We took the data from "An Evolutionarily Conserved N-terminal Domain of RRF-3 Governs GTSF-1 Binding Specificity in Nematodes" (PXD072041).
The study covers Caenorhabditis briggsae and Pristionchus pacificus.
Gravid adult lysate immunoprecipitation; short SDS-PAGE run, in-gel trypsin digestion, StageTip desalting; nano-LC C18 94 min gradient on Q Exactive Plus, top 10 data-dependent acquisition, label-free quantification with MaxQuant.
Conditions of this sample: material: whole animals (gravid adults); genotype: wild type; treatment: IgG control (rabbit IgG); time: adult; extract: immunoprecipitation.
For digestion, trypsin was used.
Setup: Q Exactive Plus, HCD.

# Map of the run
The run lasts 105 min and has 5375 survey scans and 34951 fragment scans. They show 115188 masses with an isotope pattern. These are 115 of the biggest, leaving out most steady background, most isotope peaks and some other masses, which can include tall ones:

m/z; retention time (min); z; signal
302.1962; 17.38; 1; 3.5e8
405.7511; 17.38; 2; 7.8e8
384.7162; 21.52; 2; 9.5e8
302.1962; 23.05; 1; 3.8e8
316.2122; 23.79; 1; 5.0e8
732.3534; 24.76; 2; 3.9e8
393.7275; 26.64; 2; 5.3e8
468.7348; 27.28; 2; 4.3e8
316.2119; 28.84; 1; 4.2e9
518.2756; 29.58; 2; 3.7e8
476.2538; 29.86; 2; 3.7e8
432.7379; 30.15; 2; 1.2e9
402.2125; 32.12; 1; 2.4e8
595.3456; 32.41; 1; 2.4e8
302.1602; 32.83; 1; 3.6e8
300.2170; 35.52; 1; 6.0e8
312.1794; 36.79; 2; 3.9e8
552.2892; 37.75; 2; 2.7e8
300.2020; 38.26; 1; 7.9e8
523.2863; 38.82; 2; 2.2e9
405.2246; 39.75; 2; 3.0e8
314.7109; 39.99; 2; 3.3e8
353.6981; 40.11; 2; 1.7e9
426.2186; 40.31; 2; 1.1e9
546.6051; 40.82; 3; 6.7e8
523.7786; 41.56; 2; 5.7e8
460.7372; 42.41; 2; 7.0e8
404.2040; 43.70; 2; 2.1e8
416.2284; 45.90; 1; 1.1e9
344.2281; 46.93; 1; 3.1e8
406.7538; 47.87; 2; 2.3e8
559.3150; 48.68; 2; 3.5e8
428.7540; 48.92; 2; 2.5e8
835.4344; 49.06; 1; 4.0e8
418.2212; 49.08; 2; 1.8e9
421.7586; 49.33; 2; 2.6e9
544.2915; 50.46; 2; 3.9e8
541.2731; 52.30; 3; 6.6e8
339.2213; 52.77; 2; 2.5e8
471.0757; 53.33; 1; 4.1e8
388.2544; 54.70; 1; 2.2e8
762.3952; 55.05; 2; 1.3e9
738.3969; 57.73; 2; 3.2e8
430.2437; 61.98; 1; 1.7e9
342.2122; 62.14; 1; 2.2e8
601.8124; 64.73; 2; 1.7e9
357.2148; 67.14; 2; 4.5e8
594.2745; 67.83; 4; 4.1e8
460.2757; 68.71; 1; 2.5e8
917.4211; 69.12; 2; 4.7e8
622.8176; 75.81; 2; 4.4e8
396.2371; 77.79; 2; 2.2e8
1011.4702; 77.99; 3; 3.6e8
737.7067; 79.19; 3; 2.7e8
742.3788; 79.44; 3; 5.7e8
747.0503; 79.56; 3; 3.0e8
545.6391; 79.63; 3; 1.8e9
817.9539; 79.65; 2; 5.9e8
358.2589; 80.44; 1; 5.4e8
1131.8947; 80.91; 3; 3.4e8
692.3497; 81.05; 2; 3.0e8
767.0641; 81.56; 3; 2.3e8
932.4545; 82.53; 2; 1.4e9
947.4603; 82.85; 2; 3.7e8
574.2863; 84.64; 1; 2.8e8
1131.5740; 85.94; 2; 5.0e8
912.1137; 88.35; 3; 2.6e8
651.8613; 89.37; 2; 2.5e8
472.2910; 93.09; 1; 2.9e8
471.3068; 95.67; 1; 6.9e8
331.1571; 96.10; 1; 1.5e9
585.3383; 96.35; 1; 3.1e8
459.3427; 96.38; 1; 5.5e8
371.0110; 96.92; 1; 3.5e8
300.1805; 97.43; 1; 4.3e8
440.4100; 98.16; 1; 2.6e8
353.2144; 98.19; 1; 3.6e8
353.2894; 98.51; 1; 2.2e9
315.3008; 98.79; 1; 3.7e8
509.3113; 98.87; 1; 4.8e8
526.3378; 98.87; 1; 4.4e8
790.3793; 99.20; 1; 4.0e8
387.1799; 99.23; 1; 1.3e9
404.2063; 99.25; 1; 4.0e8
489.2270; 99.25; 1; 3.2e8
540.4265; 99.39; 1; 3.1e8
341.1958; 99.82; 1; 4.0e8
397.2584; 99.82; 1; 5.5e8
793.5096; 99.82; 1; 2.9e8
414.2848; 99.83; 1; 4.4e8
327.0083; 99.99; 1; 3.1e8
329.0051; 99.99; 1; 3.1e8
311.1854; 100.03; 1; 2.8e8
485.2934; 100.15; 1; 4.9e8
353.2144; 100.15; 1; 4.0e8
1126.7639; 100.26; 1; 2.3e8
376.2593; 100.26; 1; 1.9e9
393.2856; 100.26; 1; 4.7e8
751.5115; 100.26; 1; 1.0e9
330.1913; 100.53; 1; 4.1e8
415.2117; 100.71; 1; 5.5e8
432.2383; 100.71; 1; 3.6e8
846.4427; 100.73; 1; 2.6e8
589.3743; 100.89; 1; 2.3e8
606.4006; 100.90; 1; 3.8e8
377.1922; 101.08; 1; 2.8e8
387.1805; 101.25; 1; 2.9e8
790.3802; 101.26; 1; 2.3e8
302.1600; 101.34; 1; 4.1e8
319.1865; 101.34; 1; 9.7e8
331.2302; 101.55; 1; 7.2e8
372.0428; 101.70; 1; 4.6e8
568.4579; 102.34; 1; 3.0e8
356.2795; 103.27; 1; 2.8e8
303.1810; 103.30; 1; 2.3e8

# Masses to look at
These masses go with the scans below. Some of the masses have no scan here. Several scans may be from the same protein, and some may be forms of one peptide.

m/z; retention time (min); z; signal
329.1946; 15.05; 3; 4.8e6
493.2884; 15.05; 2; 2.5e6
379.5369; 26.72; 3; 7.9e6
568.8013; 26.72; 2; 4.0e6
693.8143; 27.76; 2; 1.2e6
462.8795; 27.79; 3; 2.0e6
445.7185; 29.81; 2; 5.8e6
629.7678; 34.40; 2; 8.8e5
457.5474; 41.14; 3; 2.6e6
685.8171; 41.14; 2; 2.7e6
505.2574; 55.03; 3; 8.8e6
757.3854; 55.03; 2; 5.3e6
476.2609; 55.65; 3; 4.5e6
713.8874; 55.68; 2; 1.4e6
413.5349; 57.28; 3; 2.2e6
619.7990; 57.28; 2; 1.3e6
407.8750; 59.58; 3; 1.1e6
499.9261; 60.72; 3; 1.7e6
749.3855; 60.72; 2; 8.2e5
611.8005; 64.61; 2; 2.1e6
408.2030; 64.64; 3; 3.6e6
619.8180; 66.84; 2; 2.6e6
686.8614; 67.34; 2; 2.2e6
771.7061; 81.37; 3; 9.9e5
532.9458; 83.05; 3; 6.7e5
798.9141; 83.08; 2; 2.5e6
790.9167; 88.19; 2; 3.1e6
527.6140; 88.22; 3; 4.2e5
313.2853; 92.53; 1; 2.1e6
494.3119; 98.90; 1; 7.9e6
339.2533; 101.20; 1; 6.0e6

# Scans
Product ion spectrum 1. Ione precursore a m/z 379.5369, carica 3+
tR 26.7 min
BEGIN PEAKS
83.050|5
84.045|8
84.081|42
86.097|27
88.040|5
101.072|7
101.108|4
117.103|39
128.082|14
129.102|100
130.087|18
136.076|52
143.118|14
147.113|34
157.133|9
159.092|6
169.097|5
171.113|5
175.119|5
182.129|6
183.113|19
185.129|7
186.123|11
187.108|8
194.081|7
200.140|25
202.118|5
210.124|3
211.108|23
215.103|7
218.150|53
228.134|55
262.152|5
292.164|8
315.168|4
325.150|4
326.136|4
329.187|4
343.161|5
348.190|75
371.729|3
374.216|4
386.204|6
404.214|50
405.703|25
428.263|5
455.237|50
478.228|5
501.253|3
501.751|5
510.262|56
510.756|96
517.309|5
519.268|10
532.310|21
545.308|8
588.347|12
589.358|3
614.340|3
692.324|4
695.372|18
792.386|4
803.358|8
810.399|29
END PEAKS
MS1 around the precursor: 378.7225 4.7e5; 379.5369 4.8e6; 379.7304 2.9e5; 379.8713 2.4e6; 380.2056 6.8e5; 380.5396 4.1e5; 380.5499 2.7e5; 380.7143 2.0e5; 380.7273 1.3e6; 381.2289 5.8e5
Sequence: VQVDYKGEAK
Posterior probability: 99%
Source protein: Uncharacterized protein (WBGene00304912, A0A8R1Z8F5, Pristionchus pacificus)
Annotation:
- 84.045: immonium E-H2O
- 84.081: immonium K-NH3
- 88.040: immonium D
- 101.072: immonium Q
- 101.108: immonium K
- 129.102: y1-H2O
- 130.087: y1-NH3
- 136.076: immonium Y
- 147.113: y1
- 186.123: int(KG)
- 187.108: int(VD-CO)
- 200.140: a2
- 210.124: b2-H2O
- 211.108: b2-NH3
- 215.103: int(VD)
- 218.150: y2
- 228.134: b2
- 292.164: int(YK)
- 315.168: int(KGE)
- 343.161: int(QVD)
- 348.190: y6^2
- 386.204: y4-H2O
- 404.214: y4
- 405.703: y7^2
- 455.237: y8^2
- 478.228: int(YKGE)
- 510.262: y9-H2O^2
- 510.756: y9-NH3^2
- 519.268: y9^2
- 532.310: y5
- 695.372: y6
- 792.386: y7-H2O
- 810.399: y7

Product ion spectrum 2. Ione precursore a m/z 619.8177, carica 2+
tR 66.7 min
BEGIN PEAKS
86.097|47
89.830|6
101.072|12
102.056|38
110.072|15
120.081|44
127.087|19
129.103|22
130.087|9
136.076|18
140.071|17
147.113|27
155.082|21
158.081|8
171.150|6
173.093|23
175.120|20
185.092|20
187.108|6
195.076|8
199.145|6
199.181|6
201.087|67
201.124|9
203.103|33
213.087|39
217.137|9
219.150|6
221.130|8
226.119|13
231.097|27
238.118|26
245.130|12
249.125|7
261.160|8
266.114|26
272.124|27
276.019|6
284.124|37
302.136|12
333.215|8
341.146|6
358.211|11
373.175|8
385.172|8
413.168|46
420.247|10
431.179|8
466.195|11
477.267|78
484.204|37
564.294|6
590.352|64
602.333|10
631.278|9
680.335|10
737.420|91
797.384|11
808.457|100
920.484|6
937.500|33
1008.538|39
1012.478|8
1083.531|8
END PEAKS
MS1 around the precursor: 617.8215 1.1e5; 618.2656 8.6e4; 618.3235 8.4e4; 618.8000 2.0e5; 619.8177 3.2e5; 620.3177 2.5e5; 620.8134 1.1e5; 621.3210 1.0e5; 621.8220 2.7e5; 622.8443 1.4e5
Sequence: ETAEAFLGSSVK
Posterior probability: 99%
Source protein: Uncharacterized protein (WBGene00304912, A0A8R1Z8F5, Pristionchus pacificus)
Annotation:
- 86.097: immonium L/I
- 102.056: a1
- 120.081: immonium F
- 129.103: y1-H2O
- 130.087: y1-NH3
- 147.113: y1
- 155.082: int(TA-H2O)
- 173.093: int(TA)
- 187.108: int(SV)
- 201.087: int(AE)
- 203.103: a2
- 213.087: b2-H2O
- 231.097: b2
- 261.160: int(FL)
- 272.124: int(AEA)
- 284.124: b3-H2O
- 302.136: b3
- 333.215: y3
- 373.175: int(TAEA)
- 413.168: b4-H2O
- 420.247: y4
- 431.179: b4
- 477.267: y5
- 484.204: b5-H2O
- 590.352: y6
- 631.278: b6-H2O
- 737.420: y7
- 808.457: y8
- 937.500: y9
- 1008.538: y10

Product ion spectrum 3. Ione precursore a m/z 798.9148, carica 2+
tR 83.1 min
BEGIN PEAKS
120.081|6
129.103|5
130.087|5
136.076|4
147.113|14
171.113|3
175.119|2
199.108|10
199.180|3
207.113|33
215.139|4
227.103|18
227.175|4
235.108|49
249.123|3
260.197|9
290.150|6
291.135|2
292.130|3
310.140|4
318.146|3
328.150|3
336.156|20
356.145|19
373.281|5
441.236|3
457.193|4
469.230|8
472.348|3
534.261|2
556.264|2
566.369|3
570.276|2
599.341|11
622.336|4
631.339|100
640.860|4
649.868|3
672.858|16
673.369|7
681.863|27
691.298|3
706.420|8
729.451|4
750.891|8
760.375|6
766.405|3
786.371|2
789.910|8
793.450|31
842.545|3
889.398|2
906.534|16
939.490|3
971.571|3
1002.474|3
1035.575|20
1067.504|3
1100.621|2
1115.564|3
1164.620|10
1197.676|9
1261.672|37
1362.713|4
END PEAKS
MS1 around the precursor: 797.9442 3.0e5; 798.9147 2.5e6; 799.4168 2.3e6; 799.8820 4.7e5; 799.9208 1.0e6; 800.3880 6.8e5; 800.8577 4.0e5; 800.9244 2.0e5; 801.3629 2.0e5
Sequence: SFTPEEISSM[+15.9949]VLIK
Posterior probability: 99%
Source protein: Uncharacterized protein (WBGene00304912, A0A8R1Z8F5, Pristionchus pacificus)
Annotation:
- 120.081: immonium F
- 129.103: y1-H2O
- 130.087: y1-NH3
- 147.113: y1
- 171.113: int(TP-CO)
- 199.108: int(TP)
- 199.180: int(LI-CO)
- 207.113: a2
- 227.103: int(PE)
- 227.175: int(LI)
- 235.108: b2
- 249.123: int(FT)
- 260.197: y2
- 310.140: int(TPE-H2O)
- 318.146: b3-H2O
- 328.150: int(TPE)
- 336.156: b3
- 356.145: int(PEE)
- 373.281: y3
- 457.193: int(TPEE)
- 469.230: int(PEEI)
- 472.348: y4
- 556.264: int(PEEIS)
- 599.341: y11-CH4SO^2
- 622.336: y11-H2O^2
- 631.339: y11^2
- 649.868: y12-CH4SO^2
- 672.858: y12-H2O^2
- 681.863: y12^2
- 691.298: b6
- 706.420: y6
- 729.451: y7-CH4SO
- 786.371: b7-H2O
- 789.910: precursor-H2O^2
- 793.450: y7
- 906.534: y8
- 1035.575: y9
- 1100.621: y10-CH4SO
- 1164.620: y10
- 1197.676: y11-CH4SO
- 1261.672: y11
- 1362.713: y12

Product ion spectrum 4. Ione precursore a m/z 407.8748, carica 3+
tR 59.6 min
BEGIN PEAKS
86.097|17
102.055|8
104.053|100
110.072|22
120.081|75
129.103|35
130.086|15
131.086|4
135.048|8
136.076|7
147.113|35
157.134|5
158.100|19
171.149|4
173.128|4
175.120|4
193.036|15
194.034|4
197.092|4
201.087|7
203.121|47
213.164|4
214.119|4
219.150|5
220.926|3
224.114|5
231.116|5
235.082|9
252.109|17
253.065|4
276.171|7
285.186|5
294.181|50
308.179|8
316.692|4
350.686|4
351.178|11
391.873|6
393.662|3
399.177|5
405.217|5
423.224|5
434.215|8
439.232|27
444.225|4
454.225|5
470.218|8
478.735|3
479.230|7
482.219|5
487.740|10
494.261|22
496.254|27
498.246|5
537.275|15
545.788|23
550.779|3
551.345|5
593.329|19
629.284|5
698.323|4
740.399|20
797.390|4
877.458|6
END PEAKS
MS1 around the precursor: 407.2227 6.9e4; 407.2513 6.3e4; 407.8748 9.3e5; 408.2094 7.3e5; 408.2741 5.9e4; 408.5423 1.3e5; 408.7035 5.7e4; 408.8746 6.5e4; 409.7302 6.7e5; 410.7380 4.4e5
Sequence: MVNHFVAEFK
Posterior probability: 99%
Source protein: a variant or close relative of Uncharacterized protein (WBGene00304912, A0A8R1Z8F5, Pristionchus pacificus)
Annotation:
- 102.055: immonium E
- 104.053: immonium M
- 110.072: immonium H
- 120.081: immonium F
- 129.103: y1-H2O
- 130.086: y1-NH3
- 147.113: y1
- 201.087: int(AE)
- 203.121: a2
- 214.119: int(VN)
- 224.114: int(NH-CO)
- 231.116: b2
- 252.109: int(NH)
- 276.171: y2-H2O
- 294.181: y2
- 351.178: int(VNH)
- 399.177: int(NHF)
- 405.217: y3-H2O
- 423.224: y3
- 439.232: y7^2
- 454.225: a4
- 482.219: b4
- 487.740: y8-NH3^2
- 494.261: y4
- 496.254: y8^2
- 498.246: int(VNHF)
- 537.275: y9-NH3^2
- 545.788: y9^2
- 593.329: y5
- 629.284: b5
- 740.399: y6
- 877.458: y7

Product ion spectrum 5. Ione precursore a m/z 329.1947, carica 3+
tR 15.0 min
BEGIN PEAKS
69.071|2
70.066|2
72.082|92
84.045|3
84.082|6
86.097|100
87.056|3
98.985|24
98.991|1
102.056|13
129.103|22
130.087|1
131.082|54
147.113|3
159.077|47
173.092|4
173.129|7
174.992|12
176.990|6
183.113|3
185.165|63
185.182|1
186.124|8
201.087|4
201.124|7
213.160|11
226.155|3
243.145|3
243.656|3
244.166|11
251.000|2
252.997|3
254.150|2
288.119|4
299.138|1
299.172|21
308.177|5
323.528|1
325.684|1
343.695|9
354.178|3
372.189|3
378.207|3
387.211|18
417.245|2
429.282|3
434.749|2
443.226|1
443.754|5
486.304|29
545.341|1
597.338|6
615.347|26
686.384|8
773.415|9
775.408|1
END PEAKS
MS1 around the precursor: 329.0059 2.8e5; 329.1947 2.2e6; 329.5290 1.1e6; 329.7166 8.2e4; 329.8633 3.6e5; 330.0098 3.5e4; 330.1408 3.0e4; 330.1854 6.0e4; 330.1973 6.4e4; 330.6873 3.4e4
Sequence: VISAEGGKPK
Posterior probability: 99%
Source protein: Uncharacterized protein (WBGene00304912, A0A8R1Z8F5, Pristionchus pacificus)
Annotation:
- 70.066: immonium P
- 72.082: immonium V
- 84.045: immonium E-H2O
- 84.082: immonium K-NH3
- 86.097: immonium L/I
- 102.056: immonium E
- 129.103: y1-H2O
- 130.087: y1-NH3
- 131.082: int(SA-CO)
- 147.113: y1
- 159.077: int(SA)
- 173.092: int(AE-CO)
- 173.129: int(IS-CO)
- 183.113: int(IS-H2O)
- 185.165: a2
- 186.124: int(GK)
- 201.087: int(AE)
- 201.124: int(IS)
- 213.160: b2
- 226.155: y2-H2O
- 243.145: int(GGK)
- 243.656: y5^2
- 244.166: y2
- 288.119: int(SAE)
- 299.172: y6-H2O^2
- 308.177: y6^2
- 343.695: y7^2
- 372.189: int(EGGK)
- 378.207: y8-H2O^2
- 387.211: y8^2
- 429.282: y4
- 434.749: y9-H2O^2
- 443.754: y9^2
- 486.304: y5
- 597.338: y6-H2O
- 615.347: y6
- 686.384: y7
- 773.415: y8

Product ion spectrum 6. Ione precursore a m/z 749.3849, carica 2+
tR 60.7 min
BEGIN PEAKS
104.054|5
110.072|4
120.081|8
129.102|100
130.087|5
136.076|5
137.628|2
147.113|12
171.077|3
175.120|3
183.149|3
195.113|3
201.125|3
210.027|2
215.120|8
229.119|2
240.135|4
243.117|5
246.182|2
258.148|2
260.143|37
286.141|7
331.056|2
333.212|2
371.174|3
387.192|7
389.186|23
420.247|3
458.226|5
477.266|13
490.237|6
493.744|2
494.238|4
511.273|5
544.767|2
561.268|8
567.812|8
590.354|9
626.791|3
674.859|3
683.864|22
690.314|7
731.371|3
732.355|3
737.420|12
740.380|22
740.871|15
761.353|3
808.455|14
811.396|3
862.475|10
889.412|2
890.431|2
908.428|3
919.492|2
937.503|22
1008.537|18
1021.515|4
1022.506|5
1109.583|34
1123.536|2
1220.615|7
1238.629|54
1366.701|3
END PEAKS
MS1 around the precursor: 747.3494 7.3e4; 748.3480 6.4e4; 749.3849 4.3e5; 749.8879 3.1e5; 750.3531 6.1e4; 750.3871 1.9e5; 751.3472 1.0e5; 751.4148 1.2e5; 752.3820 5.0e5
Against scan 2, this peptide measures about 259.13 Da heavier. Recurring here: that scan's y3, y4, y5, y6, y7, y8, y9 and y10. Moved by the same mass: scan 2's b2 to 490.237 (b4 here), b3 to 561.268 (b5 here), b4 to 690.314 (b6 here).
Sequence: MKETAEAFLGSSVK
Posterior probability: 99%
Source protein: Uncharacterized protein (WBGene00304912, A0A8R1Z8F5, Pristionchus pacificus)
Annotation:
- 104.054: immonium M
- 120.081: immonium F
- 129.102: y1-H2O
- 130.087: y1-NH3
- 147.113: y1
- 240.135: int(KE-H2O)
- 243.117: b2-NH3
- 246.182: y2
- 258.148: int(KE)
- 260.143: b2
- 333.212: y3
- 371.174: b3-H2O
- 389.186: b3
- 420.247: y4
- 477.266: y5
- 490.237: b4
- 561.268: b5
- 590.354: y6
- 626.791: b12^2
- 674.859: y13-H2O^2
- 683.864: y13^2
- 690.314: b6
- 737.420: y7
- 740.380: precursor-H2O^2
- 740.871: precursor-NH3^2
- 761.353: b7
- 808.455: y8
- 908.428: b8
- 919.492: y9-H2O
- 937.503: y9
- 1008.537: y10
- 1021.515: b9
- 1109.583: y11
- 1220.615: y12-H2O
- 1238.629: y12

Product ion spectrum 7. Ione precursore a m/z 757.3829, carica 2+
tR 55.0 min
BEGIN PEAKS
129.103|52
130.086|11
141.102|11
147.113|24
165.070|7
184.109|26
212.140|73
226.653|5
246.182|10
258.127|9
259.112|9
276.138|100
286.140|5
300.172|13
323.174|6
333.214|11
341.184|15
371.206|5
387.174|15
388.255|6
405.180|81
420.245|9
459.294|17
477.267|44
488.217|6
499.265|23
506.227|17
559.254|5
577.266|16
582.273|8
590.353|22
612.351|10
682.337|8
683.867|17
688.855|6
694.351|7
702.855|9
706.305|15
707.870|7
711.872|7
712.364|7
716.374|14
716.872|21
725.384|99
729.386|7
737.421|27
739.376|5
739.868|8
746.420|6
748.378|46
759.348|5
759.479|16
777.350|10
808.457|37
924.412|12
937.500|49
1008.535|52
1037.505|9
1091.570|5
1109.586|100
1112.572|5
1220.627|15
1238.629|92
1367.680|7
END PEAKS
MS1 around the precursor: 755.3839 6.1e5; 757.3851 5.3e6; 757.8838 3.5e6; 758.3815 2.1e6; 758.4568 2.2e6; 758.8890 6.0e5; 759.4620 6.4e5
Compared with scan 6, this peptide measures about 16.00 Da heavier. Recurring here: that scan's y6, y7, y8, y9, y10, y11, y12 and y13^2. Moved by the same mass: scan 6's b2 to 276.138, b3 to 405.180, b4 to 506.227, b5 to 577.266, b6 to 706.305.
Sequence: M[+15.9949]KETAEAFLGSSVK
Posterior probability: 99%
Source protein: Uncharacterized protein (WBGene00304912, A0A8R1Z8F5, Pristionchus pacificus)
Annotation:
- 129.103: y1-H2O
- 130.086: y1-NH3
- 147.113: y1
- 212.140: b2-CH4SO
- 246.182: y2
- 258.127: b2-H2O
- 259.112: b2-NH3
- 276.138: b2
- 333.214: y3
- 341.184: b3-CH4SO
- 387.174: b3-H2O
- 405.180: b3
- 420.245: y4
- 477.267: y5
- 488.217: b4-H2O
- 506.227: b4
- 559.254: b5-H2O
- 577.266: b5
- 582.273: b11-H2O^2
- 590.353: y6
- 683.867: y13^2
- 706.305: b6
- 725.384: precursor-CH4SO^2
- 737.421: y7
- 748.378: precursor-H2O^2
- 777.350: b7
- 808.457: y8
- 924.412: b8
- 937.500: y9
- 1008.535: y10
- 1037.505: b9
- 1091.570: y11-H2O
- 1109.586: y11
- 1220.627: y12-H2O
- 1238.629: y12

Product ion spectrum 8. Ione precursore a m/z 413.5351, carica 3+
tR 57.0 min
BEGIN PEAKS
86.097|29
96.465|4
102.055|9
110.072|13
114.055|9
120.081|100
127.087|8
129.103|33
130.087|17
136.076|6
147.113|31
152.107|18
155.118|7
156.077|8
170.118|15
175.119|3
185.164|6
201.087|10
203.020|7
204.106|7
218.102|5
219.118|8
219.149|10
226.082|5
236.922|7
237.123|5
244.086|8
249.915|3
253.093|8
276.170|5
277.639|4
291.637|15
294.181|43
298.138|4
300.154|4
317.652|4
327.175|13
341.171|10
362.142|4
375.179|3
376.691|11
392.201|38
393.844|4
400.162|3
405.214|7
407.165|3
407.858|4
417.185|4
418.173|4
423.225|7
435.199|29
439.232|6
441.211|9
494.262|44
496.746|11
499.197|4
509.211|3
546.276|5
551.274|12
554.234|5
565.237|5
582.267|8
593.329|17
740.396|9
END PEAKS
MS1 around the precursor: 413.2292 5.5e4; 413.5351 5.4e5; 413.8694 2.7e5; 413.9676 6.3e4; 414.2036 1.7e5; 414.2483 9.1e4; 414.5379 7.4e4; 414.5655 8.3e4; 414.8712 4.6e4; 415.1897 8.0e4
Sequence: M[+15.9949]VDHFVAEFK
Posterior probability: 99%
Source protein: Uncharacterized protein (WBGene00304912, A0A8R1Z8F5, Pristionchus pacificus)
Annotation:
- 102.055: immonium E
- 110.072: immonium H
- 120.081: immonium F
- 129.103: y1-H2O
- 130.087: y1-NH3
- 147.113: y1
- 201.087: int(AE)
- 219.118: a2
- 253.093: int(DH)
- 276.170: y2-H2O
- 294.181: y2
- 298.138: b3-CH4SO
- 300.154: int(VAE)
- 362.142: b3
- 392.201: precursor-CH4SO^3
- 400.162: int(DHF)
- 405.214: y3-H2O
- 407.858: precursor-NH3^3
- 423.225: y3
- 435.199: b4-CH4SO
- 439.232: y7^2
- 494.262: y4
- 496.746: y8^2
- 499.197: b4
- 546.276: y9^2
- 582.267: b5-CH4SO
- 593.329: y5
- 740.396: y6

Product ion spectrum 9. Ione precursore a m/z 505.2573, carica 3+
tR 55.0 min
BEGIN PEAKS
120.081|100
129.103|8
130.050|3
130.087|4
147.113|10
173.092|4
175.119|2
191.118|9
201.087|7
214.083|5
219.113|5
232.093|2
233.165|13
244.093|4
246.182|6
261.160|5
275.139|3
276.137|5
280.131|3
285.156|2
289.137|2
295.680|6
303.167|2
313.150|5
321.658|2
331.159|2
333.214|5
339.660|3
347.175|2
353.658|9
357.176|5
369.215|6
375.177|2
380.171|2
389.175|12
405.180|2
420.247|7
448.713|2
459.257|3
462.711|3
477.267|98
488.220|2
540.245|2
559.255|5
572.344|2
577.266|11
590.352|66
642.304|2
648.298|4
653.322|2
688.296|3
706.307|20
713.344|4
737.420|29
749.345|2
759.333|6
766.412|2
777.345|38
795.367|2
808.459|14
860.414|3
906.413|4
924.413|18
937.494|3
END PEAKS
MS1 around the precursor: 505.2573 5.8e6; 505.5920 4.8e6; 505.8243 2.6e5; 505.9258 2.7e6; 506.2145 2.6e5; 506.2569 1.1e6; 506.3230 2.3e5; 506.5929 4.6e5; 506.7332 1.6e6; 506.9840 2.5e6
The same neutral mass as scan 7, at another charge and at about the same time. Recurring here: scan 7's y2, y3, y4, y5, y6, y7, y8 and y9.
Sequence: M[+15.9949]KETAEAFLGSSVK
Posterior probability: 99%
Source protein: Uncharacterized protein (WBGene00304912, A0A8R1Z8F5, Pristionchus pacificus)
Annotation:
- 120.081: immonium F
- 129.103: y1-H2O
- 130.087: y1-NH3
- 147.113: y1
- 173.092: int(TA)
- 191.118: int(AF-CO)
- 201.087: int(AE)
- 214.083: int(GSS-H2O)
- 219.113: int(AF)
- 232.093: int(GSS)
- 233.165: int(FL-CO)
- 246.182: y2
- 261.160: int(FL)
- 276.137: b2
- 280.131: b5-H2O^2
- 289.137: b5^2
- 295.680: y6^2
- 333.214: y3
- 353.658: b6^2
- 369.215: y7^2
- 380.171: b7-H2O^2
- 389.175: b7^2
- 405.180: b3
- 420.247: y4
- 459.257: y5-H2O
- 462.711: b8^2
- 477.267: y5
- 488.220: b4-H2O
- 559.255: b5-H2O
- 572.344: y6-H2O
- 577.266: b5
- 590.352: y6
- 688.296: b6-H2O
- 706.307: b6
- 713.344: b7-CH4SO
- 737.420: y7
- 759.333: b7-H2O
- 777.345: b7
- 808.459: y8
- 860.414: b8-CH4SO
- 906.413: b8-H2O
- 924.413: b8
- 937.494: y9

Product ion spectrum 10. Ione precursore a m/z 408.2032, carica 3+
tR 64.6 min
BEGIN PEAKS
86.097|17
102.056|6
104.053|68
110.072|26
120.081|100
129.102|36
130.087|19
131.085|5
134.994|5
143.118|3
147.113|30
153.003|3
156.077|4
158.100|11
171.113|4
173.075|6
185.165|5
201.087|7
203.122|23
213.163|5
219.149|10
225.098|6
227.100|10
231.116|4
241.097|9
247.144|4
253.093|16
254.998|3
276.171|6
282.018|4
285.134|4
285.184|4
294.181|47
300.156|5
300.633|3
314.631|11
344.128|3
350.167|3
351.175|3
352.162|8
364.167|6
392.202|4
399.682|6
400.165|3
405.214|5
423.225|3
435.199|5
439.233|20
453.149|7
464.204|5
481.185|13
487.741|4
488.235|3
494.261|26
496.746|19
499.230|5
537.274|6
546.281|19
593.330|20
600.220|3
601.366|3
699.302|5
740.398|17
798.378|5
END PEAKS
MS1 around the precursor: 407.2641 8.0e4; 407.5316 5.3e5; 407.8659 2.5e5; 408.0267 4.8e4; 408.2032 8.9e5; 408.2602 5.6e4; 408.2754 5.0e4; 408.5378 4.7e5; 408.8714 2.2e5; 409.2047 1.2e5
Against scan 8, this peptide measures about 16.00 Da lighter. Recurring here: scan 8's y2, y3, y4, y5, y6, y7^2, y8^2 and y9^2.
Sequence: MVDHFVAEFK
Posterior probability: 99%
Source protein: Uncharacterized protein (WBGene00304912, A0A8R1Z8F5, Pristionchus pacificus)
Annotation:
- 102.056: immonium E
- 104.053: immonium M
- 110.072: immonium H
- 120.081: immonium F
- 129.102: y1-H2O
- 130.087: y1-NH3
- 143.118: int(VA-CO)
- 147.113: y1
- 171.113: int(VA)
- 201.087: int(AE)
- 203.122: a2
- 219.149: int(FV-CO)
- 225.098: int(DH-CO)
- 231.116: b2
- 247.144: int(FV)
- 253.093: int(DH)
- 276.171: y2-H2O
- 285.134: int(HF)
- 294.181: y2
- 300.156: int(VAE)
- 352.162: int(VDH)
- 405.214: y3-H2O
- 423.225: y3
- 439.233: y7^2
- 487.741: y8-H2O^2
- 488.235: y8-NH3^2
- 494.261: y4
- 496.746: y8^2
- 499.230: int(VDHF)
- 537.274: y9-H2O^2
- 546.281: y9^2
- 593.330: y5
- 740.398: y6

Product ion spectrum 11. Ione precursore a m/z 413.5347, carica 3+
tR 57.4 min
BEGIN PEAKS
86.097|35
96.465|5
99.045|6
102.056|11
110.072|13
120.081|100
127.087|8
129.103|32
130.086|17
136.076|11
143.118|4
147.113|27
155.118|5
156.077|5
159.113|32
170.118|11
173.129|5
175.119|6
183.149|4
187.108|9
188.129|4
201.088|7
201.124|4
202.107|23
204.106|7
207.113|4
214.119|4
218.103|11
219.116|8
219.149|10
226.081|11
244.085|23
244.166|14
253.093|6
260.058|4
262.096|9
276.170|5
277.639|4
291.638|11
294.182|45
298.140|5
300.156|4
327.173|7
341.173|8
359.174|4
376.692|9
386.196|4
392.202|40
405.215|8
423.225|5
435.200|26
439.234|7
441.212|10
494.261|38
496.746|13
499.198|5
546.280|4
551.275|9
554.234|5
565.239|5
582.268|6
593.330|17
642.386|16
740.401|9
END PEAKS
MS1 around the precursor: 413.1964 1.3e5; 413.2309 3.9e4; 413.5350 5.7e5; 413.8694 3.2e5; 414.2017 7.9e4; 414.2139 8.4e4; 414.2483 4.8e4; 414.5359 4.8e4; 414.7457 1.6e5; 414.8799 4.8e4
Same precursor as scan 8 and at about the same time. Recurring here: that scan's y2, y3, y4, y5, y6, y7^2, y8^2 and y9^2.
Sequence: M[+15.9949]VDHFVAEFK
Posterior probability: 99%
Source protein: Uncharacterized protein (WBGene00304912, A0A8R1Z8F5, Pristionchus pacificus)
Annotation:
- 102.056: immonium E
- 110.072: immonium H
- 120.081: immonium F
- 129.103: y1-H2O
- 130.086: y1-NH3
- 147.113: y1
- 219.116: a2
- 276.170: y2-H2O
- 294.182: y2
- 298.140: b3-CH4SO
- 300.156: int(VAE)
- 392.202: precursor-CH4SO^3
- 405.215: y3-H2O
- 423.225: y3
- 435.200: b4-CH4SO
- 439.234: y7^2
- 494.261: y4
- 496.746: y8^2
- 499.198: b4
- 546.280: y9^2
- 582.268: b5-CH4SO
- 593.330: y5
- 740.401: y6

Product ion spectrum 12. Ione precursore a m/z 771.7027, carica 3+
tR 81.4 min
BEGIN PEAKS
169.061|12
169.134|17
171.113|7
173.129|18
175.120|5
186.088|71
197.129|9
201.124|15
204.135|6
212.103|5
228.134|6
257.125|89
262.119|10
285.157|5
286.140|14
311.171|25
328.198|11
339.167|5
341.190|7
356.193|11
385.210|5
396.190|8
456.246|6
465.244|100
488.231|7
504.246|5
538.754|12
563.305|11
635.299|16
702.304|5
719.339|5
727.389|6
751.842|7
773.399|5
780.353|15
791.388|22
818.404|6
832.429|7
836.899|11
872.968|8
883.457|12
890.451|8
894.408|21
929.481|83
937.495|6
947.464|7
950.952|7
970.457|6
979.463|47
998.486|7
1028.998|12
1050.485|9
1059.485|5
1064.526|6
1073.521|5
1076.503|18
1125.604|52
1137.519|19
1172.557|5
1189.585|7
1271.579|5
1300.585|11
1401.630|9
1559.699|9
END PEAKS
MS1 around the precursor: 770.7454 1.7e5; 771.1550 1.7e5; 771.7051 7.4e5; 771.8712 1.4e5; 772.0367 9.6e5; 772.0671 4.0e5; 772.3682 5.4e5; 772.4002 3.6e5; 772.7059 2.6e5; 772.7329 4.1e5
Sequence: ANAVGIDLGTTYSC[+57.0215]VGVFM[+15.9949]HGK
Posterior probability: 99%
Source protein: Uncharacterized protein (WBGene00304912, A0A8R1Z8F5, Pristionchus pacificus)
Annotation:
- 169.061: b2-NH3
- 171.113: int(AV)
- 186.088: b2
- 204.135: y2
- 228.134: int(AVG)
- 257.125: b3
- 285.157: int(NAV)
- 286.140: int(GID)
- 328.198: a4
- 339.167: b4-NH3
- 341.190: y3
- 356.193: b4
- 385.210: int(VGID)
- 488.231: y4
- 635.299: y5
- 727.389: y7-CH4SO
- 751.842: y13^2
- 780.353: y14^2
- 791.388: y7
- 836.899: y15^2
- 890.451: y8
- 894.408: y16^2
- 947.464: y18-CH4SO^2
- 950.952: y17^2
- 970.457: y18-H2O^2
- 979.463: y18^2
- 1028.998: y19^2
- 1050.485: y9
- 1064.526: y20^2
- 1073.521: y10-CH4SO
- 1137.519: y10
- 1300.585: y11
- 1401.630: y12
- 1559.699: y14

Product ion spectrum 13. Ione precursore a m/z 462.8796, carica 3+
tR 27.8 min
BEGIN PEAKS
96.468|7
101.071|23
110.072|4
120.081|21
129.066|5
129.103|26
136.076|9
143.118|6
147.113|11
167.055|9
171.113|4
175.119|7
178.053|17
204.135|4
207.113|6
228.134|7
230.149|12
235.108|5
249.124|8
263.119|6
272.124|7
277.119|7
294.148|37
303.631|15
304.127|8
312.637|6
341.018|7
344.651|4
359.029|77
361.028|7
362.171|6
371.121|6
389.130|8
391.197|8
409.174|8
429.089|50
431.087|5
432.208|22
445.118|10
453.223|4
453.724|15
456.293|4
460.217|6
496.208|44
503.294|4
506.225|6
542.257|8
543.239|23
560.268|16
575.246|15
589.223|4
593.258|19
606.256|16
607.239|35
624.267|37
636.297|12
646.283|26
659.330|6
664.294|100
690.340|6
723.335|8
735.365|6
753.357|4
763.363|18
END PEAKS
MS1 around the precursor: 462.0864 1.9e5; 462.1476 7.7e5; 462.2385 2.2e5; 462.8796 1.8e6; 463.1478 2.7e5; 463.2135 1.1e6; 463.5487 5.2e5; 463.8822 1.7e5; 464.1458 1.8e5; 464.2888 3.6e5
Sequence: KFDDSAVQSDM[+15.9949]K
Posterior probability: 99%
Source protein: Uncharacterized protein (WBGene00304912, A0A8R1Z8F5, Pristionchus pacificus)
Annotation:
- 101.071: immonium Q
- 120.081: immonium F
- 129.103: y1-H2O
- 143.118: int(AV-CO)
- 147.113: y1
- 171.113: int(AV)
- 228.134: int(VQ)
- 230.149: y2-CH4SO
- 277.119: y2-NH3
- 294.148: y2
- 303.631: y5-H2O^2
- 304.127: y5-NH3^2
- 312.637: y5^2
- 362.171: y6^2
- 389.130: int(DDSA)
- 391.197: b3
- 409.174: y3
- 432.208: y4-CH4SO
- 496.208: y4
- 506.225: b4
- 560.268: y5-CH4SO
- 575.246: b5-H2O
- 593.258: b5
- 606.256: y5-H2O
- 607.239: y5-NH3
- 624.267: y5
- 636.297: a6
- 646.283: b6-H2O
- 664.294: b6
- 723.335: y6
- 735.365: a7
- 763.363: b7

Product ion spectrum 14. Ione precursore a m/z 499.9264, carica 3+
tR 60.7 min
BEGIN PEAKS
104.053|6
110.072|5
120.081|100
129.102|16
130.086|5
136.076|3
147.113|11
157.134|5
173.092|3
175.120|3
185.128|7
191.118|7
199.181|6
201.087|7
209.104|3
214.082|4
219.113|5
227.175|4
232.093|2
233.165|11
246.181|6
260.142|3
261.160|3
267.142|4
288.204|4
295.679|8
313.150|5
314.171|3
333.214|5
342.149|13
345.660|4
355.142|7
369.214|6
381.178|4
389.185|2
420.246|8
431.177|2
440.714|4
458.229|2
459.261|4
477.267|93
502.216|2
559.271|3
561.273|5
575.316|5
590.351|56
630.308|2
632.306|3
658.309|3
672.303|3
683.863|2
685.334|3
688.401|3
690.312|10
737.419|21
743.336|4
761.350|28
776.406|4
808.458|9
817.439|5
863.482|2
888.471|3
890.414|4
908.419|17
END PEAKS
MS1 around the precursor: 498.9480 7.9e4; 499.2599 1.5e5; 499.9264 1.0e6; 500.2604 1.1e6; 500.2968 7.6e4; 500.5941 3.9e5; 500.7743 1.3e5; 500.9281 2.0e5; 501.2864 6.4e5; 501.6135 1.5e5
The same neutral mass as scan 6, at another charge and at about the same time. Recurring here: that scan's y2, y3, y4, y5, y6, y7, y8 and y13^2.
Sequence: MKETAEAFLGSSVK
Posterior probability: 99%
Source protein: Uncharacterized protein (WBGene00304912, A0A8R1Z8F5, Pristionchus pacificus)
Annotation:
- 104.053: immonium M
- 120.081: immonium F
- 129.102: y1-H2O
- 130.086: y1-NH3
- 147.113: y1
- 173.092: int(TA)
- 191.118: int(AF-CO)
- 201.087: int(AE)
- 214.082: int(GSS-H2O)
- 219.113: int(AF)
- 232.093: int(GSS)
- 233.165: int(FL-CO)
- 246.181: y2
- 260.142: b2
- 261.160: int(FL)
- 295.679: y6^2
- 333.214: y3
- 345.660: b6^2
- 369.214: y7^2
- 381.178: b7^2
- 389.185: b3
- 420.246: y4
- 431.177: int(ETAE)
- 459.261: y5-H2O
- 477.267: y5
- 561.273: b5
- 590.351: y6
- 672.303: b6-H2O
- 683.863: y13^2
- 690.312: b6
- 737.419: y7
- 743.336: b7-H2O
- 761.350: b7
- 808.458: y8
- 890.414: b8-H2O
- 908.419: b8

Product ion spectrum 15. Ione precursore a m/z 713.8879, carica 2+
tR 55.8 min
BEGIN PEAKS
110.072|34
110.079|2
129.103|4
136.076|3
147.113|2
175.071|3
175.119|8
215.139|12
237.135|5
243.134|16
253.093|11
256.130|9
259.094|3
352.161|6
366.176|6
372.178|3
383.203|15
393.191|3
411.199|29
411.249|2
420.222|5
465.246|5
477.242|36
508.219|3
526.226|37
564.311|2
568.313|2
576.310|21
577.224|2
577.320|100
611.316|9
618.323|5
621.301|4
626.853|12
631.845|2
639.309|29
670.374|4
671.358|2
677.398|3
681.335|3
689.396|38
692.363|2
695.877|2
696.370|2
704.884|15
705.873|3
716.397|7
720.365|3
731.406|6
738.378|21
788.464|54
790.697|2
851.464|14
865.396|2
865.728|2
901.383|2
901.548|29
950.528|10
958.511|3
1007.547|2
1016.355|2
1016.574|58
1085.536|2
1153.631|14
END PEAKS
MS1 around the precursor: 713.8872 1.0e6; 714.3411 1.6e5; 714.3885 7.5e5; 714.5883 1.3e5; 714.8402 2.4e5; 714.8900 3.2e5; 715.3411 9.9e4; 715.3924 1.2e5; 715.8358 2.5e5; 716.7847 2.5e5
Sequence: SSVHDIVLVGGSTR
Posterior probability: 99%
Source protein: Uncharacterized protein (WBGene00304912, A0A8R1Z8F5, Pristionchus pacificus)
Annotation:
- 110.072: immonium H
- 175.071: b2
- 175.119: y1
- 237.135: int(VH)
- 253.093: int(HD)
- 256.130: b3-H2O
- 352.161: int(VHD)
- 366.176: int(HDI)
- 383.203: a4
- 393.191: b4-H2O
- 411.199: b4
- 420.222: y4
- 465.246: int(VHDI)
- 477.242: y5
- 508.219: b5-H2O
- 526.226: b5
- 568.313: y11-H2O^2
- 576.310: y6
- 577.320: y11^2
- 611.316: a6
- 621.301: b6-H2O
- 626.853: y12^2
- 639.309: b6
- 670.374: y13^2
- 689.396: y7
- 704.884: precursor-H2O^2
- 720.365: b7-H2O
- 738.378: b7
- 788.464: y8
- 851.464: b8
- 901.548: y9
- 950.528: b9
- 1007.547: b10
- 1016.574: y10
- 1153.631: y11

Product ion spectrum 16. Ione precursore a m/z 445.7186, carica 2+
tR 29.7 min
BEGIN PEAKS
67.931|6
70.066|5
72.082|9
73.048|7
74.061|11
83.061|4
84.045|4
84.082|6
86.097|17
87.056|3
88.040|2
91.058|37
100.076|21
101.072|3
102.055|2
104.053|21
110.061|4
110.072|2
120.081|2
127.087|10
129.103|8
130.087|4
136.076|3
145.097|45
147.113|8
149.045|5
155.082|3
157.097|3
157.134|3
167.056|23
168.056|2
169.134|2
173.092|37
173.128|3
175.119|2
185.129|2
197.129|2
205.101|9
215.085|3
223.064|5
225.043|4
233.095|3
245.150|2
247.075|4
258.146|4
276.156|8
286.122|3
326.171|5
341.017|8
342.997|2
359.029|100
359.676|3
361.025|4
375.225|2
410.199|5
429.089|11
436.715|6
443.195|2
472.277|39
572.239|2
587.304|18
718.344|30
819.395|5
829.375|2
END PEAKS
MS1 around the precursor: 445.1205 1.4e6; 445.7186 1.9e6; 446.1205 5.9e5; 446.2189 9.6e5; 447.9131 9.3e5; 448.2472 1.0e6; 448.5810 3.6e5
Sequence: ATMDPVEK
Posterior probability: 99%
Source protein: Uncharacterized protein (WBGene00304912, A0A8R1Z8F5, Pristionchus pacificus)
Annotation:
- 70.066: immonium P
- 72.082: immonium V
- 74.061: immonium T
- 84.045: immonium E-H2O
- 84.082: immonium K-NH3
- 88.040: immonium D
- 102.055: immonium E
- 104.053: immonium M
- 129.103: y1-H2O
- 130.087: y1-NH3
- 145.097: a2
- 147.113: y1
- 155.082: b2-H2O
- 169.134: int(PV-CO)
- 173.092: b2
- 197.129: int(PV)
- 205.101: int(TM-CO)
- 215.085: int(TM-H2O)
- 233.095: int(TM)
- 247.075: int(MD)
- 258.146: y2-H2O
- 276.156: y2
- 286.122: b3-H2O
- 326.171: int(PVE)
- 359.676: y6^2
- 375.225: y3
- 410.199: y7^2
- 436.715: precursor-H2O^2
- 443.195: int(MDPV)
- 472.277: y4
- 587.304: y5
- 718.344: y6
- 819.395: y7

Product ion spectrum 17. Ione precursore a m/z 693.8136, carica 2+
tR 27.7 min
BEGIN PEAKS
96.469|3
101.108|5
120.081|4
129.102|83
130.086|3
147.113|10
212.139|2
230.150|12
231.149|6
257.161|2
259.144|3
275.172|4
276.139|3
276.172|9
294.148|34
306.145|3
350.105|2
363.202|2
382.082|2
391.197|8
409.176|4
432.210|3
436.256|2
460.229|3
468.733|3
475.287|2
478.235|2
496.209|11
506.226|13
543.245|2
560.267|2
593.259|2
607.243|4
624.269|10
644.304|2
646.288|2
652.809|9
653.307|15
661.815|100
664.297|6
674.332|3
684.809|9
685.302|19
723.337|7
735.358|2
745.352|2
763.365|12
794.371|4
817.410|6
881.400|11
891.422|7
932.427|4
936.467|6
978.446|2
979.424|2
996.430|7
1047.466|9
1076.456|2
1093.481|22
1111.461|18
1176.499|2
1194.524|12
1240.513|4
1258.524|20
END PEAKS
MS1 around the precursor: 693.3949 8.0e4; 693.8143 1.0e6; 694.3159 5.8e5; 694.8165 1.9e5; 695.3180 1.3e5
The same neutral mass as scan 13, in a different charge state and at about the same time. Shared peaks include that scan's b6, b7, y1, y2, y3, y4, y5 and y6.
Sequence: KFDDSAVQSDM[+15.9949]K
Posterior probability: 99%
Source protein: Uncharacterized protein (WBGene00304912, A0A8R1Z8F5, Pristionchus pacificus)
Annotation:
- 101.108: a1
- 120.081: immonium F
- 129.102: y1-H2O
- 130.086: y1-NH3
- 147.113: y1
- 230.150: y2-CH4SO
- 259.144: b2-NH3
- 276.139: y2-H2O
- 276.172: b2
- 294.148: y2
- 350.105: int(SDM[+15.9949])
- 363.202: a3
- 391.197: b3
- 409.176: y3
- 432.210: y4-CH4SO
- 496.209: y4
- 506.226: b4
- 560.267: y5-CH4SO
- 593.259: b5
- 607.243: y5-NH3
- 624.269: y5
- 646.288: b6-H2O
- 661.815: precursor-CH4SO^2
- 664.297: b6
- 684.809: precursor-H2O^2
- 685.302: precursor-NH3^2
- 723.337: y6
- 745.352: b7-H2O
- 763.365: b7
- 794.371: y7
- 817.410: y8-CH4SO
- 881.400: y8
- 891.422: b8
- 978.446: b9
- 996.430: y9
- 1047.466: y10-CH4SO
- 1076.456: b10-NH3
- 1093.481: b10
- 1111.461: y10
- 1194.524: y11-CH4SO
- 1240.513: b11
- 1258.524: y11

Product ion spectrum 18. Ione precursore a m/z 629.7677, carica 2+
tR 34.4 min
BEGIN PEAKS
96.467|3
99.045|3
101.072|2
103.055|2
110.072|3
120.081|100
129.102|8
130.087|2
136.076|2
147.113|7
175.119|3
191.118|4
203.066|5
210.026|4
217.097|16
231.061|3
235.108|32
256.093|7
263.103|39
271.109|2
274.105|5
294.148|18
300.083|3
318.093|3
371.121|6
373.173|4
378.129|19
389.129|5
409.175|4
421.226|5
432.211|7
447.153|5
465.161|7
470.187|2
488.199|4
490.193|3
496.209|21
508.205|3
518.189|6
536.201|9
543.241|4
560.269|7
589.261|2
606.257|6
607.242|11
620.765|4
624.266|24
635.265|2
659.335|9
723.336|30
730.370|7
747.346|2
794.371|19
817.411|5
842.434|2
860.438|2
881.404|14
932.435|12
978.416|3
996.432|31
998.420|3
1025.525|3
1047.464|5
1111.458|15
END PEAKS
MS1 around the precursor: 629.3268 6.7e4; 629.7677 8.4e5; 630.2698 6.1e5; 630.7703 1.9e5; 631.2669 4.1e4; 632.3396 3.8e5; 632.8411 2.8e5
Relative to scan 17, the neutral mass is about 128.09 Da lighter. The peaks in common include scan 17's y3, y4, y5, y6, y7, y8, y9 and y10. Shifted by that mass: scan 17's b3 to 263.103 (b2 here), b4 to 378.129 (b3 here), b5 to 465.161 (b4 here), b6 to 536.201 (b5 here), b7 to 635.265 (b6 here).
Sequence: FDDSAVQSDM[+15.9949]K
Posterior probability: 99%
Source protein: Uncharacterized protein (WBGene00304912, A0A8R1Z8F5, Pristionchus pacificus)
Annotation:
- 101.072: immonium Q
- 120.081: immonium F
- 129.102: y1-H2O
- 130.087: y1-NH3
- 147.113: y1
- 203.066: int(DS)
- 231.061: int(DD)
- 235.108: a2
- 256.093: int(DSA-H2O)
- 263.103: b2
- 274.105: int(DSA)
- 294.148: y2
- 300.083: int(DDS-H2O)
- 318.093: int(DDS)
- 373.173: int(DSAV)
- 378.129: b3
- 389.129: int(DDSA)
- 409.175: y3
- 432.211: y4-CH4SO
- 447.153: b4-H2O
- 465.161: b4
- 496.209: y4
- 508.205: a5
- 518.189: b5-H2O
- 536.201: b5
- 560.269: y5-CH4SO
- 606.257: y5-H2O
- 607.242: y5-NH3
- 620.765: precursor-H2O^2
- 624.266: y5
- 635.265: b6
- 659.335: y6-CH4SO
- 723.336: y6
- 730.370: y7-CH4SO
- 794.371: y7
- 817.411: y8-CH4SO
- 881.404: y8
- 932.435: y9-CH4SO
- 978.416: y9-H2O
- 996.432: y9
- 1047.464: y10-CH4SO
- 1111.458: y10

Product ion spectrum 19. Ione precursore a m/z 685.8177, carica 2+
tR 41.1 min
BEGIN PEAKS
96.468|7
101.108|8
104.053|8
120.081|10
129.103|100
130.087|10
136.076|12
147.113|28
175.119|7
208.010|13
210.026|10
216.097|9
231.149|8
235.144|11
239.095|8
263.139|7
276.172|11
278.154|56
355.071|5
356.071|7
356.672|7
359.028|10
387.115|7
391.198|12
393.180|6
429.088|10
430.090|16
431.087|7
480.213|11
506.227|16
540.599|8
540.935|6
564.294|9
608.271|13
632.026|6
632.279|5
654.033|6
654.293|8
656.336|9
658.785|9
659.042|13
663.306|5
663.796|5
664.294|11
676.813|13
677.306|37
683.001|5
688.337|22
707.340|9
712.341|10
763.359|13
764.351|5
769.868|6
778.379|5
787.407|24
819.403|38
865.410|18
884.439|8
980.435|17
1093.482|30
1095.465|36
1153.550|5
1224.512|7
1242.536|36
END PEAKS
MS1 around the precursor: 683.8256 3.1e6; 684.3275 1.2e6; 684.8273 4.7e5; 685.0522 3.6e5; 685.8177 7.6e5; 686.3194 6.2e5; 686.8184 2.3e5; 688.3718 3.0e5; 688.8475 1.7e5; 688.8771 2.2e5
Compared with scan 17, this peptide measures about 15.99 Da lighter. Shared peaks include that scan's b2, b3, b4, b6, b7, b10 and y1. Shifted by that mass: that scan's b11 to 1224.512, y2 to 278.154, y3 to 393.180, y4 to 480.213, y5 to 608.271.
Sequence: KFDDSAVQSDMK
Posterior probability: 99%
Source protein: Uncharacterized protein (WBGene00304912, A0A8R1Z8F5, Pristionchus pacificus)
Annotation:
- 101.108: a1
- 104.053: immonium M
- 120.081: immonium F
- 129.103: y1-H2O
- 130.087: y1-NH3
- 147.113: y1
- 216.097: int(QS)
- 276.172: b2
- 278.154: y2
- 391.198: b3
- 393.180: y3
- 480.213: y4
- 506.227: b4
- 608.271: y5
- 664.294: b6
- 676.813: precursor-H2O^2
- 677.306: precursor-NH3^2
- 707.340: y6
- 763.359: b7
- 778.379: y7
- 865.410: y8
- 980.435: y9
- 1093.482: b10
- 1095.465: y10
- 1224.512: b11
- 1242.536: y11

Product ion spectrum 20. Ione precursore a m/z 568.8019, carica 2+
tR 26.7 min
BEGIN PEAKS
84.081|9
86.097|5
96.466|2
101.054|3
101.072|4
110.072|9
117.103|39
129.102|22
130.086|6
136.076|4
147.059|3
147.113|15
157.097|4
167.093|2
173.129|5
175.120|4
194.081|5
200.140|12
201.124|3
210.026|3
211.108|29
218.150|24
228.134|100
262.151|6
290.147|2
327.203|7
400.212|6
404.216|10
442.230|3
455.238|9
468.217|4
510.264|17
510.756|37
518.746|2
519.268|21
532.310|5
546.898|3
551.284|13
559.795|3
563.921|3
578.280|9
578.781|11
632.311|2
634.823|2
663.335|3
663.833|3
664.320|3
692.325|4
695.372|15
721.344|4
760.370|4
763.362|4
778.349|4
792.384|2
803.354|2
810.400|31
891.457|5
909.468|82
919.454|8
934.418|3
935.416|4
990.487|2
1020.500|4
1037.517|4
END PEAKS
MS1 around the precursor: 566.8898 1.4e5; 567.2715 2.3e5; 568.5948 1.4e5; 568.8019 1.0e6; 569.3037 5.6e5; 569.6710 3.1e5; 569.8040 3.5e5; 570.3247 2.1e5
Same neutral mass as scan 1, in a different charge state and at about the same time. The peaks in common include that scan's y1, y2, y4, y5, y6, y7, y8^2 and y9^2.
Sequence: VQVDYKGEAK
Posterior probability: 99%
Source protein: Uncharacterized protein (WBGene00304912, A0A8R1Z8F5, Pristionchus pacificus)
Annotation:
- 84.081: immonium K-NH3
- 101.072: immonium Q
- 129.102: y1-H2O
- 130.086: y1-NH3
- 136.076: immonium Y
- 147.113: y1
- 200.140: a2
- 201.124: y2-NH3
- 211.108: b2-NH3
- 218.150: y2
- 228.134: b2
- 327.203: b3
- 404.216: y4
- 442.230: b4
- 455.238: y8^2
- 510.264: y9-H2O^2
- 510.756: y9-NH3^2
- 519.268: y9^2
- 532.310: y5
- 559.795: precursor-H2O^2
- 695.372: y6
- 792.384: y7-H2O
- 810.400: y7
- 891.457: y8-H2O
- 909.468: y8
- 919.454: b8
- 990.487: b9
- 1020.500: y9-NH3
- 1037.517: y9

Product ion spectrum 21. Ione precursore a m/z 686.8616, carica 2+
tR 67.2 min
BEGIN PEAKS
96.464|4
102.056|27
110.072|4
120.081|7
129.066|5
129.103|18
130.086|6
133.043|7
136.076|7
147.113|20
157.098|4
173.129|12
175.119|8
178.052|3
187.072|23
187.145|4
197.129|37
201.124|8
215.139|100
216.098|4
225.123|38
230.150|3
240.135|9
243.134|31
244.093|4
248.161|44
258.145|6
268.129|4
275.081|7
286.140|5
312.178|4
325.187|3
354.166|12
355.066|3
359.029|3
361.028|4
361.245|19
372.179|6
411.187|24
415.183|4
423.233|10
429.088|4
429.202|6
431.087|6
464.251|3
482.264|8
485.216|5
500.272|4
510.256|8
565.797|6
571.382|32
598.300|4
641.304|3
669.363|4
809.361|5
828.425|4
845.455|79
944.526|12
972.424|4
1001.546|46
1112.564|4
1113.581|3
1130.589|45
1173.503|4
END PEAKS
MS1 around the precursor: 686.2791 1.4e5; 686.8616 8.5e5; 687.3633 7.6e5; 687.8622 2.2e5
Sequence: EIEGVC[+57.0215]NPIITK
Posterior probability: 99%
Source protein: a variant or close relative of Uncharacterized protein (WBGene00304912, A0A8R1Z8F5, Pristionchus pacificus)
Annotation:
- 102.056: a1
- 129.103: y1-H2O
- 130.086: y1-NH3
- 133.043: immonium C(cam)
- 147.113: y1
- 157.098: int(GV)
- 187.072: int(EG)
- 215.139: a2
- 225.123: b2-H2O
- 230.150: y2-H2O
- 243.134: b2
- 248.161: y2
- 268.129: int(EGV-H2O)
- 275.081: int(C[+57.0215]N)
- 286.140: int(EGV)
- 325.187: int(NPI)
- 354.166: b3-H2O
- 361.245: y3
- 372.179: b3
- 411.187: b4-H2O
- 423.233: y7^2
- 429.202: b4
- 464.251: y8-NH3^2
- 485.216: int(C[+57.0215]NPI)
- 510.256: b5-H2O
- 565.797: y10^2
- 571.382: y5
- 828.425: y7-NH3
- 845.455: y7
- 944.526: y8
- 1001.546: y9
- 1130.589: y10

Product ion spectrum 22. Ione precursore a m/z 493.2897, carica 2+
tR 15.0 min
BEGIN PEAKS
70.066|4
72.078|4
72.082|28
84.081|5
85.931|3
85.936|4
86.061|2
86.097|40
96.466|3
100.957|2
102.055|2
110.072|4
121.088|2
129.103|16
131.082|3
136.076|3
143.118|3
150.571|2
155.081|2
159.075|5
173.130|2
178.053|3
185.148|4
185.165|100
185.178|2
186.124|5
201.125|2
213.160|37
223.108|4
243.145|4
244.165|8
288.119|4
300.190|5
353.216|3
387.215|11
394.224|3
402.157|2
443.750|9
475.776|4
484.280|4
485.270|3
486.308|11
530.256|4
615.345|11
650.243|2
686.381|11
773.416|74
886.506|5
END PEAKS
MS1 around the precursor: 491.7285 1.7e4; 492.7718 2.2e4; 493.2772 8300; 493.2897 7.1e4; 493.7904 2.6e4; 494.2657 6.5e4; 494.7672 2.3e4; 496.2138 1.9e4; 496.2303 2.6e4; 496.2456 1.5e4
The same neutral mass as scan 5, at another charge and at about the same time. Recurring here: scan 5's b2, y2, y5, y6, y7, y8, y8^2 and y9^2.
Sequence: VISAEGGKPK
Posterior probability: 98%
Source protein: Uncharacterized protein (WBGene00304912, A0A8R1Z8F5, Pristionchus pacificus)
Annotation:
- 70.066: immonium P
- 72.082: immonium V
- 84.081: immonium K-NH3
- 86.097: immonium L/I
- 102.055: immonium E
- 129.103: y1-H2O
- 131.082: int(SA-CO)
- 159.075: int(SA)
- 173.130: int(IS-CO)
- 185.165: a2
- 186.124: int(GK)
- 201.125: int(IS)
- 213.160: b2
- 243.145: int(GGK)
- 244.165: y2
- 288.119: int(SAE)
- 300.190: b3
- 353.216: b4-H2O
- 387.215: y8^2
- 443.750: y9^2
- 484.280: precursor-H2O^2
- 486.308: y5
- 615.345: y6
- 686.381: y7
- 773.416: y8
- 886.506: y9

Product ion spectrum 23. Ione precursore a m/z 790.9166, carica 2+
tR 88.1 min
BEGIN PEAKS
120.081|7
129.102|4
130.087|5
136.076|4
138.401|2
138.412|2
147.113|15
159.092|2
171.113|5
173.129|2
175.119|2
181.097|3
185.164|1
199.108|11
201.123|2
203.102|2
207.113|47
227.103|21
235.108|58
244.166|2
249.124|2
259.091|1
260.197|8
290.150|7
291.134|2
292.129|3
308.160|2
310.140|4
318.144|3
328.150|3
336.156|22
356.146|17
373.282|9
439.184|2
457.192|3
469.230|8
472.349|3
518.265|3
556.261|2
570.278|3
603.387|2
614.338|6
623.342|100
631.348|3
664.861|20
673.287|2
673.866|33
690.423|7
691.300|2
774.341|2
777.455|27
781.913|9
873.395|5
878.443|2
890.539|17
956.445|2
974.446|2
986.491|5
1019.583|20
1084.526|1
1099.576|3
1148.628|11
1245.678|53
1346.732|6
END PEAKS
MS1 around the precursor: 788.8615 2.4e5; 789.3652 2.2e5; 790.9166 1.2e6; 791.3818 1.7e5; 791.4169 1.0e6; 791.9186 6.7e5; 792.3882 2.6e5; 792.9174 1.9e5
Compared with scan 3, the neutral mass is about 16.00 Da lighter. Recurring here: scan 3's b2, b3, b6, y1, y2, y3 and y4. Moved by the same mass: scan 3's y6 to 690.423, y7 to 777.455, y8 to 890.539, y9 to 1019.583, y10 to 1148.628.
Sequence: SFTPEEISSMVLIK
Posterior probability: 99%
Source protein: Uncharacterized protein (WBGene00304912, A0A8R1Z8F5, Pristionchus pacificus)
Annotation:
- 120.081: immonium F
- 129.102: y1-H2O
- 130.087: y1-NH3
- 147.113: y1
- 171.113: int(TP-CO)
- 173.129: int(IS-CO)
- 181.097: int(TP-H2O)
- 199.108: int(TP)
- 201.123: int(IS)
- 207.113: a2
- 227.103: int(PE)
- 235.108: b2
- 249.124: int(FT)
- 259.091: int(EE)
- 260.197: y2
- 308.160: a3
- 310.140: int(TPE-H2O)
- 318.144: b3-H2O
- 328.150: int(TPE)
- 336.156: b3
- 356.146: int(PEE)
- 373.282: y3
- 457.192: int(TPEE)
- 469.230: int(PEEI)
- 472.349: y4
- 556.261: int(PEEIS)
- 603.387: y5
- 614.338: y11-H2O^2
- 623.342: y11^2
- 664.861: y12-H2O^2
- 673.287: b6-H2O
- 673.866: y12^2
- 690.423: y6
- 691.300: b6
- 777.455: y7
- 781.913: precursor-H2O^2
- 873.395: b8-H2O
- 890.539: y8
- 1019.583: y9
- 1148.628: y10
- 1245.678: y11
- 1346.732: y12

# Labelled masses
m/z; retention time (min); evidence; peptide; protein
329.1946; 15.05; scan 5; VISAEGGKPK; Uncharacterized protein (A0A8R1Z8F5)
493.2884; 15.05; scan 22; VISAEGGKPK; Uncharacterized protein (A0A8R1Z8F5)
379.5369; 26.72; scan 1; VQVDYKGEAK; Uncharacterized protein (A0A8R1Z8F5)
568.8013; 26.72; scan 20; VQVDYKGEAK; Uncharacterized protein (A0A8R1Z8F5)
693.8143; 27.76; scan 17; KFDDSAVQSDM[+15.9949]K; Uncharacterized protein (A0A8R1Z8F5)
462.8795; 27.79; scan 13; KFDDSAVQSDM[+15.9949]K; Uncharacterized protein (A0A8R1Z8F5)
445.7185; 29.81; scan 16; ATMDPVEK; Uncharacterized protein (A0A8R1Z8F5)
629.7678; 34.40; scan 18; FDDSAVQSDM[+15.9949]K; Uncharacterized protein (A0A8R1Z8F5)
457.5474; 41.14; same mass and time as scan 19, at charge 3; KFDDSAVQSDMK; Uncharacterized protein (A0A8R1Z8F5)
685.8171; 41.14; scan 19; KFDDSAVQSDMK; Uncharacterized protein (A0A8R1Z8F5)
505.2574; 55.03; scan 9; M[+15.9949]KETAEAFLGSSVK; Uncharacterized protein (A0A8R1Z8F5)
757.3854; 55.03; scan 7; M[+15.9949]KETAEAFLGSSVK; Uncharacterized protein (A0A8R1Z8F5)
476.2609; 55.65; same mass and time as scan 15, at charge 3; SSVHDIVLVGGSTR; Uncharacterized protein (A0A8R1Z8F5)
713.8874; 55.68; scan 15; SSVHDIVLVGGSTR; Uncharacterized protein (A0A8R1Z8F5)
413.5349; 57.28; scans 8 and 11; M[+15.9949]VDHFVAEFK; Uncharacterized protein (A0A8R1Z8F5)
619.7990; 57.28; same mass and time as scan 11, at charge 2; M[+15.9949]VDHFVAEFK; Uncharacterized protein (A0A8R1Z8F5)
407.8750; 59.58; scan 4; MVNHFVAEFK; a variant or close relative of Uncharacterized protein (A0A8R1Z8F5)
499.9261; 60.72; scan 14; MKETAEAFLGSSVK; Uncharacterized protein (A0A8R1Z8F5)
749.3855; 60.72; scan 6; MKETAEAFLGSSVK; Uncharacterized protein (A0A8R1Z8F5)
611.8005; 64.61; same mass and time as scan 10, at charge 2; MVDHFVAEFK; Uncharacterized protein (A0A8R1Z8F5)
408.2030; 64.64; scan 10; MVDHFVAEFK; Uncharacterized protein (A0A8R1Z8F5)
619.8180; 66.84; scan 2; ETAEAFLGSSVK; Uncharacterized protein (A0A8R1Z8F5)
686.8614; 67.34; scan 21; EIEGVC[+57.0215]NPIITK; a variant or close relative of Uncharacterized protein (A0A8R1Z8F5)
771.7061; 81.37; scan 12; ANAVGIDLGTTYSC[+57.0215]VGVFM[+15.9949]HGK; Uncharacterized protein (A0A8R1Z8F5)
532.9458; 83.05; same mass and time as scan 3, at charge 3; SFTPEEISSM[+15.9949]VLIK; Uncharacterized protein (A0A8R1Z8F5)
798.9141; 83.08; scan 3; SFTPEEISSM[+15.9949]VLIK; Uncharacterized protein (A0A8R1Z8F5)
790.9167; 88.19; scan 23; SFTPEEISSMVLIK; Uncharacterized protein (A0A8R1Z8F5)
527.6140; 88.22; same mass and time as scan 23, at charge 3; SFTPEEISSMVLIK; Uncharacterized protein (A0A8R1Z8F5)
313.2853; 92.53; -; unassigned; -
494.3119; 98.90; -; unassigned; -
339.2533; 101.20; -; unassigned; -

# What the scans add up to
- Scans 1, 2, 3, 4, 5, 6, 7, 8, 9, 10, 11, 12, 13, 14, 15, 16, 17, 18, 19, 20, 21, 22 and 23: 13 peptides of Uncharacterized protein (WBGene00304912, A0A8R1Z8F5, Pristionchus pacificus) or of its close relatives.